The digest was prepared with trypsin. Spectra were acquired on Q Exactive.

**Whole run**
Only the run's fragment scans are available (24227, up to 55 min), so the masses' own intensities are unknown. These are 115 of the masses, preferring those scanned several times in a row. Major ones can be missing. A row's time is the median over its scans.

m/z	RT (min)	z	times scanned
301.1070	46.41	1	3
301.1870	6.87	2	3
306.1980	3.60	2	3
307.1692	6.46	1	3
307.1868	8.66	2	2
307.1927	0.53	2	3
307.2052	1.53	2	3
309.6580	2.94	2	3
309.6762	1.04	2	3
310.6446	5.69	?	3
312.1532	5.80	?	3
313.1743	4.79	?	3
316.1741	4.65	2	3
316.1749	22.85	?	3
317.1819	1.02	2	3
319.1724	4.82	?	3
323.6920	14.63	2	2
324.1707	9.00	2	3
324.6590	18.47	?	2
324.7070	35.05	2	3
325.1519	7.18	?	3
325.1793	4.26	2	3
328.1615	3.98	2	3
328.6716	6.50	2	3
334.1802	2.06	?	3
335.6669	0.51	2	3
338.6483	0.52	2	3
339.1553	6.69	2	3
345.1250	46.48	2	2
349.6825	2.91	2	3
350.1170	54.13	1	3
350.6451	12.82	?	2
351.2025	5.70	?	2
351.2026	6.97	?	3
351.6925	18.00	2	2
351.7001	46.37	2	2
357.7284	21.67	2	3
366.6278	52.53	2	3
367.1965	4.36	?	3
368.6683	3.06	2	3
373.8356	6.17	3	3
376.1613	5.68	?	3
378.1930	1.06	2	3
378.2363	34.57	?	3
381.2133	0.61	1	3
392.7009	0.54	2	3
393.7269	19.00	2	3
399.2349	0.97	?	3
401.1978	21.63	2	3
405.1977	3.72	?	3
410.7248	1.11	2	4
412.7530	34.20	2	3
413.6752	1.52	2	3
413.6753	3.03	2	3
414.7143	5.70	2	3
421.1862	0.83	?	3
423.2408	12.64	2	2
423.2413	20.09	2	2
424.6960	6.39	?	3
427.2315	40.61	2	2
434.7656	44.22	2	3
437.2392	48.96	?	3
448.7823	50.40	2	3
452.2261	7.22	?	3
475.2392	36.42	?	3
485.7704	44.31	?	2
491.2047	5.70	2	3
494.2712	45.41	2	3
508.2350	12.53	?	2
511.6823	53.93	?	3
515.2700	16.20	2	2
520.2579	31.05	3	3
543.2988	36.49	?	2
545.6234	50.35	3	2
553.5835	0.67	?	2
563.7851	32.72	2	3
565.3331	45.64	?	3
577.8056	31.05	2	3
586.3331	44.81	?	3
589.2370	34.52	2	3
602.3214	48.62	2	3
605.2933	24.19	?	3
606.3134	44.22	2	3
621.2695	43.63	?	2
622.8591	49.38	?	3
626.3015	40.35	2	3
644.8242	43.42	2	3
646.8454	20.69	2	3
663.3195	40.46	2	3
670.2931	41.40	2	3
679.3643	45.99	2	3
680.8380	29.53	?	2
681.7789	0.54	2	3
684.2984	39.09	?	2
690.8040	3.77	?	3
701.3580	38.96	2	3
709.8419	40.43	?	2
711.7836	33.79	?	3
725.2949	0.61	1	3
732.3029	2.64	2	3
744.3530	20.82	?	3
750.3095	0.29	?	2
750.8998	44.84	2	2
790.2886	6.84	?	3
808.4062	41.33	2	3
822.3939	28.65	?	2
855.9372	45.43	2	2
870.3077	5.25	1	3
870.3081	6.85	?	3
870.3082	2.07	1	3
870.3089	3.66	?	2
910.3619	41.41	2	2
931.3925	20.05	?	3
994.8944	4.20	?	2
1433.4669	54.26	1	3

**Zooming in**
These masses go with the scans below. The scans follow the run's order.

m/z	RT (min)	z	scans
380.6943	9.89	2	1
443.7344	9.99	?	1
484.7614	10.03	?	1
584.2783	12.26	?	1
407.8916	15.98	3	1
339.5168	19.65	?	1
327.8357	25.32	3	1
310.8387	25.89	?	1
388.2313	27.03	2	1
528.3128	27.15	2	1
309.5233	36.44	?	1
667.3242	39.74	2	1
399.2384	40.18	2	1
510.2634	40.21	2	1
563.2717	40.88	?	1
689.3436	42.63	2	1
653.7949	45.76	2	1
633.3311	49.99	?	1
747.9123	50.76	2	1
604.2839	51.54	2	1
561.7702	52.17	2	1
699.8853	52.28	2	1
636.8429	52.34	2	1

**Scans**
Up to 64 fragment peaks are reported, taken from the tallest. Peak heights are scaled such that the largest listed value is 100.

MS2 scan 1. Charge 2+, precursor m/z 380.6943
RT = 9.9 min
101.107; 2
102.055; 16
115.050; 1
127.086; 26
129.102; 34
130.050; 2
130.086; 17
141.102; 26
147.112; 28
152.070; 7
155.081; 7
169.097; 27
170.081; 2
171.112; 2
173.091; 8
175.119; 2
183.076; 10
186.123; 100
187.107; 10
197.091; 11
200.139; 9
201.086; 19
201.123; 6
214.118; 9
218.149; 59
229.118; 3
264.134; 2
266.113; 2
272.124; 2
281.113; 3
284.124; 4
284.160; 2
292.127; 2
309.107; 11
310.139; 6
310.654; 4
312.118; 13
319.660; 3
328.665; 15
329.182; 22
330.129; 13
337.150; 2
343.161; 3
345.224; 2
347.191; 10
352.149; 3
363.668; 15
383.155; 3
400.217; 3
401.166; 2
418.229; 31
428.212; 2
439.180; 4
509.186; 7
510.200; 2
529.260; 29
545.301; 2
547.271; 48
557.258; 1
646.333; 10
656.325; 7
Marked peaks: 147.112 is y1 +K; 218.149 is y2 +A; 347.191 is y3 +E; 418.229 is y4 +A; 547.271 is y5 +E; 646.333 is y6 +V; 214.118 is b2 +NV; 343.161 is b3 +E; 129.102 is y1-H2O; 130.086 is y1-NH3; 200.139 is y2-H2O; 201.123 is y2-NH3; 329.182 is y3-H2O; 400.217 is y4-H2O; 529.260 is y5-H2O; 197.091 is b2-NH3; 186.123 is a2; 173.091 is EA-CO internal; 183.076 is EA-H2O internal; 201.086 is EA internal; 229.118 is VE internal; 272.124 is AEA internal; 312.118 is EAE-H2O internal; 330.129 is EAE internal; 401.166 is EAEA internal; 101.107 is imm. K; 102.055 is imm. E
Ranked matches:
1) NVEAEAK, secure

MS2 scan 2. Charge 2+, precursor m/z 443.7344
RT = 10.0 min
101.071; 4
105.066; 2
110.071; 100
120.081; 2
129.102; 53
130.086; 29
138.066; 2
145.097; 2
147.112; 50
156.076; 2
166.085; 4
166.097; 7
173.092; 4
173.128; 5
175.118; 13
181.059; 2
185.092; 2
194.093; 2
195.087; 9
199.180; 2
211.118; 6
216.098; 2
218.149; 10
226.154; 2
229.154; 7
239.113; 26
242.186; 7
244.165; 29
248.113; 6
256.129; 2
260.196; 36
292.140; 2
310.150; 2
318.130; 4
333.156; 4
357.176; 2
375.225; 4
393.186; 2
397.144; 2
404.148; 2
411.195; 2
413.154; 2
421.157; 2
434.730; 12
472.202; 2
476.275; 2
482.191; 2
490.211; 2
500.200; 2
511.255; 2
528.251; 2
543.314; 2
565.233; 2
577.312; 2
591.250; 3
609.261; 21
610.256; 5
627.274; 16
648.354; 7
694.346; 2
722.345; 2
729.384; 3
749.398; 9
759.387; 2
Marked peaks: 147.112 is y1 +K; 260.196 is y2 +L; 375.225 is y3 +D; 476.275 is y4 +T; 577.312 is y5 +T; 648.354 is y6 +A; 749.398 is y7 +T; 239.113 is b2 +HT; 310.150 is b3 +A; 411.195 is b4 +T; 627.274 is b6 +TD; 129.102 is y1-H2O; 130.086 is y1-NH3; 242.186 is y2-H2O; 292.140 is b3-H2O; 393.186 is b4-H2O; 609.261 is b6-H2O; 722.345 is b7-H2O; 211.118 is a2; 434.730 is precursor-H2O++; 145.097 is TA-CO internal; 173.092 is TA internal; 318.130 is TTD internal; 110.071 is imm. H
Ranked matches:
1) HTATTDLK, secure

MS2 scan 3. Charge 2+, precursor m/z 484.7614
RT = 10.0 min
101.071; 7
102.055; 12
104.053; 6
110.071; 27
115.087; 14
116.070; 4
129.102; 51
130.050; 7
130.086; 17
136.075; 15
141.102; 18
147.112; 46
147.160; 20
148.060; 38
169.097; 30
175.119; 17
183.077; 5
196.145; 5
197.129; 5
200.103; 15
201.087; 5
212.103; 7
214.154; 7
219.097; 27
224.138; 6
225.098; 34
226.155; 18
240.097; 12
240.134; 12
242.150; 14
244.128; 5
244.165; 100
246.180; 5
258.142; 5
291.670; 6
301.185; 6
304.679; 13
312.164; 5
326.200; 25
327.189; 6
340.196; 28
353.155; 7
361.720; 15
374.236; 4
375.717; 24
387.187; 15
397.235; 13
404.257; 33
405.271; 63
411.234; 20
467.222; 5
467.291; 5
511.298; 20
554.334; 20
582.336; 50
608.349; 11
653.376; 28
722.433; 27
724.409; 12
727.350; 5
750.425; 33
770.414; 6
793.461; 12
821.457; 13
Marked peaks: 148.060 is y1 +E; 219.097 is y2 +A; 387.187 is y4 +PA; 511.298 is b4; 582.336 is b5 +A; 291.670 is b5++; 340.196 is b6++ +P; 750.425 is b7 +A; 375.717 is b7++; 821.457 is b8 +A; 411.234 is b8++; 130.050 is y1-H2O; 201.087 is y2-H2O; 722.433 is a7; 793.461 is a8; 240.134 is APA internal; 102.055 is imm. E
Ranked matches:
1) RKPEAPAAE, probable

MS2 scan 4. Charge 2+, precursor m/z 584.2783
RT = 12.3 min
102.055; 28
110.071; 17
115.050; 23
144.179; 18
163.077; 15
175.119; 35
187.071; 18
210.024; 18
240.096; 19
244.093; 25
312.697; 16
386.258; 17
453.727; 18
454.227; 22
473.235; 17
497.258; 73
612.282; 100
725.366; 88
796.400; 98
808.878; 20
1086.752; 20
Marked peaks: 175.119 is y1 +R; 497.258 is y4 +NAH; 612.282 is y5 +D; 725.366 is y6 +I; 796.400 is y7 +A; 115.050 is b2 +GG; 244.093 is b3 +E; 453.727 is y8-H2O++; 454.227 is y8-NH3++; 187.071 is GE internal; 102.055 is imm. E; 110.071 is imm. H
Ranked matches:
1) GGEQAIDNAHR, secure

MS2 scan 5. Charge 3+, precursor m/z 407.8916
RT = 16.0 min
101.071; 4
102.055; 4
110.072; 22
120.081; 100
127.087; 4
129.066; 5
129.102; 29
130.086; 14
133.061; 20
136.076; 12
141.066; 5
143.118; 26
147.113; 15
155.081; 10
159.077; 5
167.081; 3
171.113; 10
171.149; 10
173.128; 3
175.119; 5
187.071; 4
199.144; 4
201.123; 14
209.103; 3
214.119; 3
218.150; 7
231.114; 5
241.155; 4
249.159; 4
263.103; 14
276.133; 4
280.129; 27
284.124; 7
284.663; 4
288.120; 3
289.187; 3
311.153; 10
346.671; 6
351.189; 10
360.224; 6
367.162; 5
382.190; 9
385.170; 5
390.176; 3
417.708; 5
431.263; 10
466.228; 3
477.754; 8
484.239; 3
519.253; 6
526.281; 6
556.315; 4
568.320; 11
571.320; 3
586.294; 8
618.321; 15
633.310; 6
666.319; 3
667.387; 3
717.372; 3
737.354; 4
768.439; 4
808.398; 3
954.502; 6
Marked peaks: 147.113 is y1 +K; 218.150 is y2 +A; 289.187 is y3 +A; 360.224 is y4 +A; 431.263 is y5 +A; 568.320 is y6 +H; 284.663 is y6++; 667.387 is y7 +V; 768.439 is y8 +T; 954.502 is y10 +GE; 477.754 is y10++; 526.281 is y11++ +P; 351.189 is y11+++; 171.113 is b2 +VA; 129.102 is y1-H2O; 130.086 is y1-NH3; 201.123 is y2-NH3; 143.118 is a2; 214.119 is AAA internal; 284.124 is PGE internal; 288.120 is GET internal; 385.170 is PGET internal; 484.239 is PGETV internal; 102.055 is imm. E; 110.072 is imm. H
Ranked matches:
1) VAPGETVHAAAAK, secure

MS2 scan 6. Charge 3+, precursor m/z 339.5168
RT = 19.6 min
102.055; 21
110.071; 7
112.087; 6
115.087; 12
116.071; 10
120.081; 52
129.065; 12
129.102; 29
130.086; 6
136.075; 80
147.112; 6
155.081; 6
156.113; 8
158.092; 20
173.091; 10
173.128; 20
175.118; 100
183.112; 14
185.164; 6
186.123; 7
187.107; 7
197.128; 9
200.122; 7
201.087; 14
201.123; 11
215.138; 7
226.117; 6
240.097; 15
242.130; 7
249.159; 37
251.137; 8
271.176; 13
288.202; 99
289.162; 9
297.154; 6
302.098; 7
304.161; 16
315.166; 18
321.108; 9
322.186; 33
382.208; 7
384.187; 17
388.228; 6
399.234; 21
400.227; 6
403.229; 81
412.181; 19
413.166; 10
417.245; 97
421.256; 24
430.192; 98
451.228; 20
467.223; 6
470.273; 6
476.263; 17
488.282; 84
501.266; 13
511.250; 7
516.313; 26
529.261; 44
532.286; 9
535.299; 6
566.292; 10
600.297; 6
Marked peaks: 175.118 is y1 +R; 288.202 is y2 +L; 417.245 is y3 +E; 488.282 is y4 +A; 186.123 is b2 +KG; 315.166 is b3 +E; 430.192 is b4 +D; 529.261 is b5 +V; 600.297 is b6 +A; 158.092 is y1-NH3; 271.176 is y2-NH3; 399.234 is y3-H2O; 200.122 is y3-H2O++; 470.273 is y4-H2O; 297.154 is b3-H2O; 412.181 is b4-H2O; 413.166 is b4-NH3; 511.250 is b5-H2O; 501.266 is a5; 173.091 is AE-CO internal; 201.087 is AE internal; 302.098 is GED internal; 102.055 is imm. E; 112.087 is imm. R-NH3
Ranked matches:
1) KGEDVAELR, secure

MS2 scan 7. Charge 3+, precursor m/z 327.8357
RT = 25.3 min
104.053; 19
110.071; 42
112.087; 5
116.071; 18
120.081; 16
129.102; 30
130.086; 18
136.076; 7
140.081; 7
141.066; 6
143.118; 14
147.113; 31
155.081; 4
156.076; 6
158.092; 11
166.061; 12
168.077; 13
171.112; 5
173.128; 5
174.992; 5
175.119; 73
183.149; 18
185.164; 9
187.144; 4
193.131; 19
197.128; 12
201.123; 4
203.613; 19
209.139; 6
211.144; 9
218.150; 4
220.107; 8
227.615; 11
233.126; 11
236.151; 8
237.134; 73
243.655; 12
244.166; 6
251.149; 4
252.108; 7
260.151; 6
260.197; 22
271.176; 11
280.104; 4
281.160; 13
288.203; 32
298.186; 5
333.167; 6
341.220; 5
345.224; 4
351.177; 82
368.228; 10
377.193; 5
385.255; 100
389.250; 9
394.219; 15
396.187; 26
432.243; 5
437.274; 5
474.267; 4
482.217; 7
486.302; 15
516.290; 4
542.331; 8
Marked peaks: 175.119 is y1 +R; 288.203 is y2 +L; 385.255 is y3 +P; 193.131 is y3++; 237.134 is b2 +VH; 351.177 is b3 +N; 482.217 is b4 +M; 158.092 is y1-NH3; 271.176 is y2-NH3; 368.228 is y3-NH3; 333.167 is b3-H2O; 209.139 is a2; 183.149 is PL-CO internal; 211.144 is PL internal; 252.108 is HN internal; 104.053 is imm. M; 110.071 is imm. H; 112.087 is imm. R-NH3
Ranked matches:
1) VHNMDPLR, secure

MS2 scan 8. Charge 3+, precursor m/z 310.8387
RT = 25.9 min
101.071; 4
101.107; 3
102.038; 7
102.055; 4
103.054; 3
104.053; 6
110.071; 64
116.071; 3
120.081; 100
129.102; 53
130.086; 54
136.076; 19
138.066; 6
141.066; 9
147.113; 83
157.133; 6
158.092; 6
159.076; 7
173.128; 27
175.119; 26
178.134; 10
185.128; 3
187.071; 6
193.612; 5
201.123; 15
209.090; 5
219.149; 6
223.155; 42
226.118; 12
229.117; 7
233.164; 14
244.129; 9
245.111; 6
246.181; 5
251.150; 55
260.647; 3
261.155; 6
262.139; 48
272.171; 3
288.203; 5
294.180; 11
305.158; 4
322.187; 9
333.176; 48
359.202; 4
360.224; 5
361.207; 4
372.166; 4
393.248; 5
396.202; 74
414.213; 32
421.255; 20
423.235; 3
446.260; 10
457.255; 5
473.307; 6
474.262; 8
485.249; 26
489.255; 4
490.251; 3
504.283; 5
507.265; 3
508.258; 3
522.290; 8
Marked peaks: 147.113 is y1 +K; 262.139 is y2 +D; 333.176 is y3 +A; 446.260 is y4 +L; 251.150 is b2 +HL; 414.213 is b3 +Y; 485.249 is b4 +A; 129.102 is y1-H2O; 130.086 is y1-NH3; 244.129 is y2-H2O; 245.111 is y2-NH3; 396.202 is b3-H2O; 223.155 is a2; 457.255 is a4; 157.133 is AL-CO internal; 159.076 is AD-CO internal; 185.128 is AL internal; 187.071 is AD internal; 101.107 is imm. K; 110.071 is imm. H; 136.076 is imm. Y
Ranked matches:
1) HLYALADK, secure

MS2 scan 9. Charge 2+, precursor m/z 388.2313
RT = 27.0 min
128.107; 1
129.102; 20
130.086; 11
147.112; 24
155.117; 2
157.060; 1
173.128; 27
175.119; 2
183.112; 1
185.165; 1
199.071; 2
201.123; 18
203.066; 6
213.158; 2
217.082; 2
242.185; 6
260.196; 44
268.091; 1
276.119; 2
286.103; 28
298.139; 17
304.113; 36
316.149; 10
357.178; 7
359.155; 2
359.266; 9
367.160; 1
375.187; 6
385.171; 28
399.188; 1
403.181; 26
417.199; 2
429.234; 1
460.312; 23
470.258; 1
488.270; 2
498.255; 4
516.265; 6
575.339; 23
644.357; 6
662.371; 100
Marked peaks: 147.112 is y1 +K; 260.196 is y2 +L; 359.266 is y3 +V; 460.312 is y4 +T; 575.339 is y5 +D; 662.371 is y6 +S; 201.123 is b2 +IS; 316.149 is b3 +D; 417.199 is b4 +T; 516.265 is b5 +V; 129.102 is y1-H2O; 130.086 is y1-NH3; 242.185 is y2-H2O; 644.357 is y6-H2O; 183.112 is b2-H2O; 298.139 is b3-H2O; 399.188 is b4-H2O; 498.255 is b5-H2O; 173.128 is a2; 488.270 is a5; 185.165 is VL-CO internal; 199.071 is DT-H2O internal; 203.066 is SD internal; 213.158 is VL internal; 217.082 is DT internal; 286.103 is SDT-H2O internal; 304.113 is SDT internal; 403.181 is SDTV internal; 429.234 is DTVL internal
Ranked matches:
1) ISDTVLK, secure

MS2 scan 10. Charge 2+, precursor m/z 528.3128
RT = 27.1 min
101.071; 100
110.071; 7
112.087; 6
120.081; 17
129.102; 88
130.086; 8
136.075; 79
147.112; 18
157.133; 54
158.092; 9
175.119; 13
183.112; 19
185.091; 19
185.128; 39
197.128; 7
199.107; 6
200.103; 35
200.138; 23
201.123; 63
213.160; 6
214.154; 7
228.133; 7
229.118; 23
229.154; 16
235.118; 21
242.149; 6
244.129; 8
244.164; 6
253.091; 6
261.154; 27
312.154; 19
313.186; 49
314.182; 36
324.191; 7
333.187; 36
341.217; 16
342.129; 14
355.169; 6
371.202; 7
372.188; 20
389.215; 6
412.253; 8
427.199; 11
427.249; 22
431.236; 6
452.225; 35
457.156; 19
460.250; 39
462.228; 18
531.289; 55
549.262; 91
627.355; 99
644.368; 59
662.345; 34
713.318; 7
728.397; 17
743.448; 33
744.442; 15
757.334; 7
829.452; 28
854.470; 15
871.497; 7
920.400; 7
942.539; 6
Marked peaks: 147.112 is y1 +K; 261.154 is y2 +N; 389.215 is y3 +Q; 460.250 is y4 +A; 531.289 is y5 +A; 644.368 is y6 +L; 743.448 is y7 +V; 871.497 is y8 +Q; 942.539 is y9 +A; 185.128 is b2 +LA; 313.186 is b3 +Q; 412.253 is b4 +V; 129.102 is y1-H2O; 130.086 is y1-NH3; 244.129 is y2-NH3; 371.202 is y3-H2O; 372.188 is y3-NH3; 854.470 is y8-NH3; 157.133 is a2; 341.217 is QVL internal; 101.071 is imm. Q
Ranked matches:
1) LAQVLAAQNK, secure

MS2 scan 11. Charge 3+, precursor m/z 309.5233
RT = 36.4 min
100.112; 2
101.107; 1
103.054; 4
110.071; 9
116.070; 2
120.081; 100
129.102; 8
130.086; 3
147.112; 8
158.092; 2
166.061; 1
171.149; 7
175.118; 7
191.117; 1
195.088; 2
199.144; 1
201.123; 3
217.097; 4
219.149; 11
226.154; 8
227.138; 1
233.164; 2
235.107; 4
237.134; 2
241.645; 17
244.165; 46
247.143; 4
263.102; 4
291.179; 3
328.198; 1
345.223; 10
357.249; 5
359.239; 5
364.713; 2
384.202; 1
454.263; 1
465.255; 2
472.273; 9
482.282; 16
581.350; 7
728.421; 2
Marked peaks: 175.118 is y1 +R; 345.223 is y3 +GL; 482.282 is y4 +H; 241.645 is y4++; 581.350 is y5 +V; 291.179 is y5++; 728.421 is y6 +F; 364.713 is y6++; 199.144 is b2 +VV; 158.092 is y1-NH3; 465.255 is y4-NH3; 328.198 is b3-H2O; 171.149 is a2; 195.088 is HG internal; 219.149 is VF-CO internal; 237.134 is VH internal; 247.143 is VF internal; 384.202 is FVH internal; 110.071 is imm. H; 120.081 is imm. F
Ranked matches:
1) VVFVHGLR, secure

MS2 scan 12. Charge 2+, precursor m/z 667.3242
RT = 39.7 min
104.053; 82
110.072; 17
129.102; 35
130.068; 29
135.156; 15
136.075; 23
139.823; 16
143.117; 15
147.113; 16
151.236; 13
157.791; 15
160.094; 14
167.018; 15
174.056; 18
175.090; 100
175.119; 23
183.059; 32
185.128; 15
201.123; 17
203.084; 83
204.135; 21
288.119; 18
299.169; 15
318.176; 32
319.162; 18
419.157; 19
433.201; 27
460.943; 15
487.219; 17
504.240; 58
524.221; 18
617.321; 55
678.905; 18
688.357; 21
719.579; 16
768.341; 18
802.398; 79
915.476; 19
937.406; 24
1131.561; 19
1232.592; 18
Marked peaks: 147.113 is y1 +K; 204.135 is y2 +G; 318.176 is y3 +N; 433.201 is y4 +D; 504.240 is y5 +A; 617.321 is y6 +L; 688.357 is y7 +A; 802.398 is y8 +N; 915.476 is y9 +I; 1131.561 is y11 +TD; 203.084 is b2 +MA; 419.157 is b4 +TD; 129.102 is y1-H2O; 487.219 is y5-NH3; 175.090 is a2; 185.128 is AL internal; 288.119 is ATD internal; 299.169 is INA internal; 104.053 is imm. M
Ranked matches:
1) MATDINALADNGK, secure

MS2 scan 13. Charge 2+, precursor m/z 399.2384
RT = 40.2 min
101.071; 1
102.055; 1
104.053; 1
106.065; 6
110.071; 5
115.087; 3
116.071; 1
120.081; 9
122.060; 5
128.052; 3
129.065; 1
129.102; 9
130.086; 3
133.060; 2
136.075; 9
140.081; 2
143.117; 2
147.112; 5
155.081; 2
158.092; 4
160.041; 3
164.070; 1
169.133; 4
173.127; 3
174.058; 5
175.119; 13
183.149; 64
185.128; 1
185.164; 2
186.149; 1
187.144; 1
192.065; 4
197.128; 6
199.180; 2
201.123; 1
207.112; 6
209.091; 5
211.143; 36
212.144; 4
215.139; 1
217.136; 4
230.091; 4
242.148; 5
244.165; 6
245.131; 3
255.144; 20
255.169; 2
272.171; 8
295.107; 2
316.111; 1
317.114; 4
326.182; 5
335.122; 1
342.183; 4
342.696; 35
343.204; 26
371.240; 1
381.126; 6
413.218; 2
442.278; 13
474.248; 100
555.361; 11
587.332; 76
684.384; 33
Marked peaks: 175.119 is y1 +R; 272.171 is y2 +P; 343.204 is y3 +A; 474.248 is y4 +M; 587.332 is y5 +L; 684.384 is y6 +P; 342.696 is y6++; 211.143 is b2 +LP; 158.092 is y1-NH3; 255.144 is y2-NH3; 326.182 is y3-NH3; 183.149 is a2; 217.136 is LM-CO internal; 245.131 is LM internal; 342.183 is PLM internal; 413.218 is PLMA internal; 104.053 is imm. M
Ranked matches:
1) LPLMAPR, secure

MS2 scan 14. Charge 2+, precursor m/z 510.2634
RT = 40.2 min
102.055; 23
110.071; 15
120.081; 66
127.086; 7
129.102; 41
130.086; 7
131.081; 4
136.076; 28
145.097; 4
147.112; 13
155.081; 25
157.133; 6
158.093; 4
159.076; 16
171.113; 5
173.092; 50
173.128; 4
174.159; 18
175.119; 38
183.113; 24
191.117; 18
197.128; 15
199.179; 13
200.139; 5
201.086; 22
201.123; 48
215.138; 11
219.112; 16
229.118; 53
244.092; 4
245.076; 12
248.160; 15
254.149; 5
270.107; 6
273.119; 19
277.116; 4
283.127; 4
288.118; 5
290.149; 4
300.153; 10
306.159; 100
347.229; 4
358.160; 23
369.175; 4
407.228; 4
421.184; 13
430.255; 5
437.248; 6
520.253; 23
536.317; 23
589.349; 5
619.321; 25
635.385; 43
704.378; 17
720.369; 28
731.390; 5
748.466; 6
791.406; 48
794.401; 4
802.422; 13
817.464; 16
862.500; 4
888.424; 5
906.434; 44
Marked peaks: 175.119 is y1 +R; 306.159 is y2 +M; 421.184 is y3 +D; 520.253 is y4 +V; 619.321 is y5 +V; 720.369 is y6 +T; 791.406 is y7 +A; 906.434 is y8 +D; 229.118 is b2 +ID; 300.153 is b3 +A; 158.093 is y1-NH3; 888.424 is y8-H2O; 201.123 is a2; 270.107 is DAT-H2O internal; 288.118 is DAT internal
Ranked matches:
1) IDATVVDMR, uncertain
2) LDATVVDMR, uncertain

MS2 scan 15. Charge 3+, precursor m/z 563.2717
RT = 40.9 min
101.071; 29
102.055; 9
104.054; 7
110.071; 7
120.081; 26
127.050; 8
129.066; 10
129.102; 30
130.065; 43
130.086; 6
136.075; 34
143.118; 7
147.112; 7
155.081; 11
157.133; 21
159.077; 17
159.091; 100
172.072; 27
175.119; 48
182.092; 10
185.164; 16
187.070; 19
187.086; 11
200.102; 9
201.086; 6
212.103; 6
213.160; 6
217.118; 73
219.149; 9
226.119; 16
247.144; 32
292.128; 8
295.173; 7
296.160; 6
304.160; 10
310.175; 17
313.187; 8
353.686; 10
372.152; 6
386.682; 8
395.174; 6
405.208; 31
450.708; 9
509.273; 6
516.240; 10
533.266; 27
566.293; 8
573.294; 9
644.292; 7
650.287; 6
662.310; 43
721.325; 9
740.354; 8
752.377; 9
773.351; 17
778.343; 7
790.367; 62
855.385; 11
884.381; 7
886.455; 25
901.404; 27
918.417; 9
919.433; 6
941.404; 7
Marked peaks: 175.119 is y1 +R; 304.160 is y2 +E; 405.208 is y3 +T; 533.266 is y4 +Q; 662.310 is y5 +E; 790.367 is y6 +Q; 918.417 is y7 +Q; 200.102 is b2 +QA; 313.187 is b3 +I; 516.240 is y4-NH3; 644.292 is y5-H2O; 386.682 is y6-H2O++; 901.404 is y7-NH3; 450.708 is y7-H2O++; 182.092 is b2-H2O; 295.173 is b3-H2O; 296.160 is b3-NH3; 509.273 is b5-H2O; 566.293 is b6-H2O; 752.377 is b7-H2O; 101.071 is a1; 185.164 is IV-CO internal; 213.160 is IV internal; 102.055 is imm. E; 159.091 is imm. W
Ranked matches:
1) QAIVDGWQQEQTER, secure

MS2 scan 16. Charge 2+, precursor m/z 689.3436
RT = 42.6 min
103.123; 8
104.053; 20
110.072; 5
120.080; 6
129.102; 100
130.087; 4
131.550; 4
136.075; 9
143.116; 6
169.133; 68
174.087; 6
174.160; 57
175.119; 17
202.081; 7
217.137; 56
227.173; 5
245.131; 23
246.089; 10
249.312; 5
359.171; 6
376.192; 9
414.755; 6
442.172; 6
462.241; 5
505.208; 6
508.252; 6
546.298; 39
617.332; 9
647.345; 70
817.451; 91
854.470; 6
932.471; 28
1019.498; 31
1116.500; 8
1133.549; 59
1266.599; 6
Marked peaks: 175.119 is y1 +R; 376.192 is y3 +SN; 546.298 is y5 +GL; 647.345 is y6 +T; 817.451 is y8 +GL; 932.471 is y9 +D; 1019.498 is y10 +S; 1133.549 is y11 +N; 245.131 is b2 +LM; 359.171 is b3 +N; 217.137 is a2; 174.087 is NS-CO internal; 202.081 is NS internal; 246.089 is MN internal; 104.053 is imm. M
Ranked matches:
1) LMNSDGLTGLSNR, secure

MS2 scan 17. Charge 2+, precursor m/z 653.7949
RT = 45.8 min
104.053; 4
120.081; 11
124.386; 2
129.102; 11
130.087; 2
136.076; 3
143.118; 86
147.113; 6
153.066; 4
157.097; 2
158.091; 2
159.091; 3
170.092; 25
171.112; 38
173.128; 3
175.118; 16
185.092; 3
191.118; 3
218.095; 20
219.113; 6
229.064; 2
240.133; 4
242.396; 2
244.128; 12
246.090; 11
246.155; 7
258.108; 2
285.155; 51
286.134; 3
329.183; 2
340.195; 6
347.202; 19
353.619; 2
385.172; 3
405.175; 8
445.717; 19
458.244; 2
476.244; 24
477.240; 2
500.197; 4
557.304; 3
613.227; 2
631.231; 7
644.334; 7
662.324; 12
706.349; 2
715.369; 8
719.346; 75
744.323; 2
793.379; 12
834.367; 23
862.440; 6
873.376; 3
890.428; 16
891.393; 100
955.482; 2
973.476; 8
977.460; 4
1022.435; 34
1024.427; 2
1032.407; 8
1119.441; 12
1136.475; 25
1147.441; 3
Marked peaks: 175.118 is y1 +R; 246.155 is y2 +A; 347.202 is y3 +T; 476.244 is y4 +E; 662.324 is y5 +W; 719.346 is y6 +G; 834.367 is y7 +D; 891.393 is y8 +G; 1022.435 is y9 +M; 1136.475 is y10 +N; 171.112 is b2 +GI; 285.155 is b3 +N; 158.091 is y1-NH3; 873.376 is y8-H2O; 1119.441 is y10-NH3; 143.118 is a2; 218.095 is NM-CO internal; 246.090 is NM internal; 104.053 is imm. M; 159.091 is imm. W
Ranked matches:
1) GINMGDGWETAR, secure

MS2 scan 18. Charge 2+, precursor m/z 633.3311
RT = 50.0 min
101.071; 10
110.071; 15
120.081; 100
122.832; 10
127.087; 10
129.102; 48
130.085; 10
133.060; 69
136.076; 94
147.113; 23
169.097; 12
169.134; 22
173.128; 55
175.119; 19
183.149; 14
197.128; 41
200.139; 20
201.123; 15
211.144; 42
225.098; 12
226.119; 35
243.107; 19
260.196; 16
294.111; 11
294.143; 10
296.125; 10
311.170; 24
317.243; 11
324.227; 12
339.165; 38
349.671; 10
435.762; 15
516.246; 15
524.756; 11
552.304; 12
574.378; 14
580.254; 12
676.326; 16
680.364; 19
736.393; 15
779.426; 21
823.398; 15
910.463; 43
Marked peaks: 147.113 is y1 +K; 260.196 is y2 +I; 552.304 is y4 +EY; 680.364 is y5 +Q; 779.426 is y6 +V; 910.463 is y7 +M; 243.107 is b2 +QN; 129.102 is y1-H2O; 130.085 is y1-NH3; 225.098 is b2-H2O; 339.165 is b3-NH3; 101.071 is a1; 136.076 is imm. Y
Ranked matches:
1) QNIMVQEYIK, secure

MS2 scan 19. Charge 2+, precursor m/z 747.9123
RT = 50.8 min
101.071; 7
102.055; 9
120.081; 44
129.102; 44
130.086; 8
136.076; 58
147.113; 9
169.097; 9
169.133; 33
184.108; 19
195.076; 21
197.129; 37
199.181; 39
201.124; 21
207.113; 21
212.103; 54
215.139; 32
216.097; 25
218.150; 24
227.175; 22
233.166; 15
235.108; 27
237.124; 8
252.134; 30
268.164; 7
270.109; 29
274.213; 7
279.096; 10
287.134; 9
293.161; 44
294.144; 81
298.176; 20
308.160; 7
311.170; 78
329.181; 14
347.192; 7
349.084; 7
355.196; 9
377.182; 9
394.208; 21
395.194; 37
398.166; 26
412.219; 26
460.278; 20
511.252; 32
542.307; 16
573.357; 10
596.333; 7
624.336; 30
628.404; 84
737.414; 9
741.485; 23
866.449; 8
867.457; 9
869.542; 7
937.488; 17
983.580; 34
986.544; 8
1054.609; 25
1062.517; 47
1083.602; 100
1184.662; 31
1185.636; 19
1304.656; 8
Marked peaks: 147.113 is y1 +K; 218.150 is y2 +A; 347.192 is y3 +E; 460.278 is y4 +L; 573.357 is y5 +I; 986.544 is y9; 1083.602 is y10 +P; 542.307 is y10++; 1184.662 is y11 +T; 212.103 is b2 +NP; 311.170 is b3 +V; 412.219 is b4 +T; 129.102 is y1-H2O; 130.086 is y1-NH3; 201.124 is y2-NH3; 329.181 is y3-H2O; 195.076 is b2-NH3; 293.161 is b3-H2O; 294.144 is b3-NH3; 394.208 is b4-H2O; 395.194 is b4-NH3; 184.108 is a2; 169.133 is PV-CO internal; 197.129 is PV internal; 199.181 is LI-CO internal; 227.175 is LI internal; 270.109 is PGD internal; 298.176 is PVT internal; 355.196 is VTPG internal; 398.166 is PGDQ internal; 511.252 is PGDQL internal; 624.336 is PGDQLI internal; 101.071 is imm. Q; 102.055 is imm. E
Ranked matches:
1) NPVTPGDQLILEAK, secure

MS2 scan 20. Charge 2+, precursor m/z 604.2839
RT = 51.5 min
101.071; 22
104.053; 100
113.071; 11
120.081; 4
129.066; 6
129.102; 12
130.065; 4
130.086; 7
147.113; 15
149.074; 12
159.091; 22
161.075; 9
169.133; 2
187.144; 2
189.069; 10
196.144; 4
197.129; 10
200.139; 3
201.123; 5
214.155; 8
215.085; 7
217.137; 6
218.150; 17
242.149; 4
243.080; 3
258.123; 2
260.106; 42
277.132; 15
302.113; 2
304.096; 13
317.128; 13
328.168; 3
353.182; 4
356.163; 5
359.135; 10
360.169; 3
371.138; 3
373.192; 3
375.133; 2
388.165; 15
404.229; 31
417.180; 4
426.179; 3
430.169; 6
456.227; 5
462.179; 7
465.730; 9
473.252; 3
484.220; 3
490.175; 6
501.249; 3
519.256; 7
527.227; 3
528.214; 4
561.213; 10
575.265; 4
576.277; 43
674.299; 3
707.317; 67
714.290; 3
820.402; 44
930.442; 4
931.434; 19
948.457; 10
Marked peaks: 147.113 is y1 +K; 218.150 is y2 +A; 404.229 is y3 +W; 519.256 is y4 +D; 576.277 is y5 +G; 707.317 is y6 +M; 820.402 is y7 +I; 948.457 is y8 +Q; 129.066 is b2 +AG; 260.106 is b3 +M; 388.165 is b4 +Q; 501.249 is b5 +I; 129.102 is y1-H2O; 130.086 is y1-NH3; 200.139 is y2-H2O; 201.123 is y2-NH3; 930.442 is y8-H2O; 931.434 is y8-NH3; 465.730 is y8-H2O++; 371.138 is b4-NH3; 484.220 is b5-NH3; 101.071 is a2; 360.169 is a4; 473.252 is a5; 161.075 is GM-CO internal; 189.069 is GM internal; 214.155 is QI-CO internal; 242.149 is QI internal; 258.123 is WA internal; 302.113 is DW internal; 304.096 is MGD internal; 317.128 is GMQ internal; 359.135 is GDW internal; 373.192 is MQI internal; 417.180 is IMGD internal; 430.169 is GDWA internal; 490.175 is MGDW internal; 104.053 is imm. M; 159.091 is imm. W
Ranked matches:
1) AGMQIMGDWAK, secure

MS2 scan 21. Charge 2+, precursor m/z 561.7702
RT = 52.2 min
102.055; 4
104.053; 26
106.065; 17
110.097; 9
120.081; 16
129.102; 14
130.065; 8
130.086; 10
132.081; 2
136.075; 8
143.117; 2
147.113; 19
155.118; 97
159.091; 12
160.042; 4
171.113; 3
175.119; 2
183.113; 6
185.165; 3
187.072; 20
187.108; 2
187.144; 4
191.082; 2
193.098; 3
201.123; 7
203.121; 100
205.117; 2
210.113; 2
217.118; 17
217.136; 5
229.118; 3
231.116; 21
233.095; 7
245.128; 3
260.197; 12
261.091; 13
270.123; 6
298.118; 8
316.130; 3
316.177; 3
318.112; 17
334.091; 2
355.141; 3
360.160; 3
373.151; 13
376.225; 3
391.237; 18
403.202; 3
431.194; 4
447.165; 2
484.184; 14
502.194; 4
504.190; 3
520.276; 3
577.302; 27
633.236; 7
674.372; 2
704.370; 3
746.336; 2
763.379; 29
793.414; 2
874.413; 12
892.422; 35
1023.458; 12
Marked peaks: 147.113 is y1 +K; 260.197 is y2 +L; 391.237 is y3 +M; 520.276 is y4 +E; 577.302 is y5 +G; 763.379 is y6 +W; 892.422 is y7 +E; 1023.458 is y8 +M; 231.116 is b2 +VM; 360.160 is b3 +E; 129.102 is y1-H2O; 130.086 is y1-NH3; 874.413 is y7-H2O; 203.121 is a2; 187.072 is GE internal; 233.095 is ME-CO internal; 261.091 is ME internal; 298.118 is EW-H2O internal; 316.130 is EW internal; 318.112 is GEM internal; 355.141 is EWG-H2O internal; 373.151 is EWG internal; 431.194 is GEML internal; 502.194 is EWGE internal; 504.190 is MEWG internal; 102.055 is imm. E; 104.053 is imm. M; 159.091 is imm. W
Ranked matches:
1) VMEWGEMLK, secure

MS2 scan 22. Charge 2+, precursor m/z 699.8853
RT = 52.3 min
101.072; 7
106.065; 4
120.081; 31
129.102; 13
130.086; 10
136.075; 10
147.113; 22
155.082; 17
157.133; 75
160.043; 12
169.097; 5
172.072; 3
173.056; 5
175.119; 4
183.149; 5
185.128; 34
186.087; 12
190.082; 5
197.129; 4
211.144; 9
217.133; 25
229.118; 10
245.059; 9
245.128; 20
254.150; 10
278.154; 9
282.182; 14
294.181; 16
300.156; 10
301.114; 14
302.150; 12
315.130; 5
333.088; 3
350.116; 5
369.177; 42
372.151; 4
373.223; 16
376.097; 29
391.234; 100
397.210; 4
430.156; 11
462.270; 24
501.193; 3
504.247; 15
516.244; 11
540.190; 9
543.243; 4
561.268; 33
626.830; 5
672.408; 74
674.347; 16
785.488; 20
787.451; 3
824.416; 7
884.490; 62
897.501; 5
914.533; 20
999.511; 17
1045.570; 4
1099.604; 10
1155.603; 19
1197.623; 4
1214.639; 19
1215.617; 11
Marked peaks: 147.113 is y1 +K; 294.181 is y2 +F; 391.234 is y3 +P; 462.270 is y4 +A; 672.408 is y6 +PL; 785.488 is y7 +L; 914.533 is y8 +E; 1099.604 is y10 +GQ; 1214.639 is y11 +D; 185.128 is b2 +AL; 300.156 is b3 +D; 824.416 is b8; 129.102 is y1-H2O; 130.086 is y1-NH3; 373.223 is y3-H2O; 897.501 is y8-NH3; 1197.623 is y11-NH3; 157.133 is a2; 169.097 is AP internal; 173.056 is DG internal; 183.149 is LP-CO internal; 186.087 is GQ internal; 211.144 is LP internal; 217.133 is PF-CO internal; 229.118 is LD internal; 245.128 is PF internal; 282.182 is PLA internal; 301.114 is DGQ internal; 315.130 is GQE internal; 430.156 is DGQE internal; 101.072 is imm. Q; 120.081 is imm. F
Ranked matches:
1) ALDGQELPLAPFK, secure

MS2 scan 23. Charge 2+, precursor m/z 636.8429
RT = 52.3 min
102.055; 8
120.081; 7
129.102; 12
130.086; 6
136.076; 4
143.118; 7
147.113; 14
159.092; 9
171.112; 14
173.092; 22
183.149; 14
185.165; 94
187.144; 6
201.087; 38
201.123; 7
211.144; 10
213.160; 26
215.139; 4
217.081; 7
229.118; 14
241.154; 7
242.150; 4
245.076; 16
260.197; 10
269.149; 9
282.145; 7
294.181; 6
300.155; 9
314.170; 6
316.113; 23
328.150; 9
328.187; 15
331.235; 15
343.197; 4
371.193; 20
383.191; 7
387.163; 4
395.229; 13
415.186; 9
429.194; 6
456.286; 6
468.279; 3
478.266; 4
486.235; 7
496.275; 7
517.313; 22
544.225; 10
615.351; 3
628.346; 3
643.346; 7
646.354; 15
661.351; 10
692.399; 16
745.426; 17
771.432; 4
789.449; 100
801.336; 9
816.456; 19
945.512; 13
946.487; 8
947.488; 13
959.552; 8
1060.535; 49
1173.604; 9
Marked peaks: 147.113 is y1 +K; 260.197 is y2 +L; 331.235 is y3 +A; 517.313 is y4 +W; 646.354 is y5 +E; 745.426 is y6 +V; 816.456 is y7 +A; 945.512 is y8 +E; 1060.535 is y9 +D; 1173.604 is y10 +L; 213.160 is b2 +VL; 328.187 is b3 +D; 129.102 is y1-H2O; 130.086 is y1-NH3; 628.346 is y5-H2O; 185.165 is a2; 282.145 is EAV-H2O internal; 300.155 is EAV internal; 316.113 is DEA internal; 415.186 is DEAV internal; 486.235 is AVEW internal; 102.055 is imm. E; 159.092 is imm. W
Ranked matches:
1) VLDEAVEWALK, secure

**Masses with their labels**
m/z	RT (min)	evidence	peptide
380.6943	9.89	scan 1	NVEAEAK
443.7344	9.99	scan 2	HTATTDLK
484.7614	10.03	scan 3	RKPEAPAAE
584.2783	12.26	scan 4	GGEQAIDNAHR
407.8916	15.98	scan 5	VAPGETVHAAAAK
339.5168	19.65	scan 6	KGEDVAELR
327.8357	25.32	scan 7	VHNMDPLR
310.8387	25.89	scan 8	HLYALADK
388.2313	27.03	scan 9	ISDTVLK
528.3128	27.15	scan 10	LAQVLAAQNK
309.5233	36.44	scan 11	VVFVHGLR
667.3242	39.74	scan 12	MATDINALADNGK
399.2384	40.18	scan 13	LPLMAPR
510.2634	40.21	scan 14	IDATVVDMR (I or L uncertain)
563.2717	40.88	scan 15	QAIVDGWQQEQTER
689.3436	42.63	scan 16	LMNSDGLTGLSNR
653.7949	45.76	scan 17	GINMGDGWETAR
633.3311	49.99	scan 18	QNIMVQEYIK
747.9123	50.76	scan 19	NPVTPGDQLILEAK
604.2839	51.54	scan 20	AGMQIMGDWAK
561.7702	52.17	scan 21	VMEWGEMLK
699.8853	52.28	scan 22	ALDGQELPLAPFK
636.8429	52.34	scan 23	VLDEAVEWALK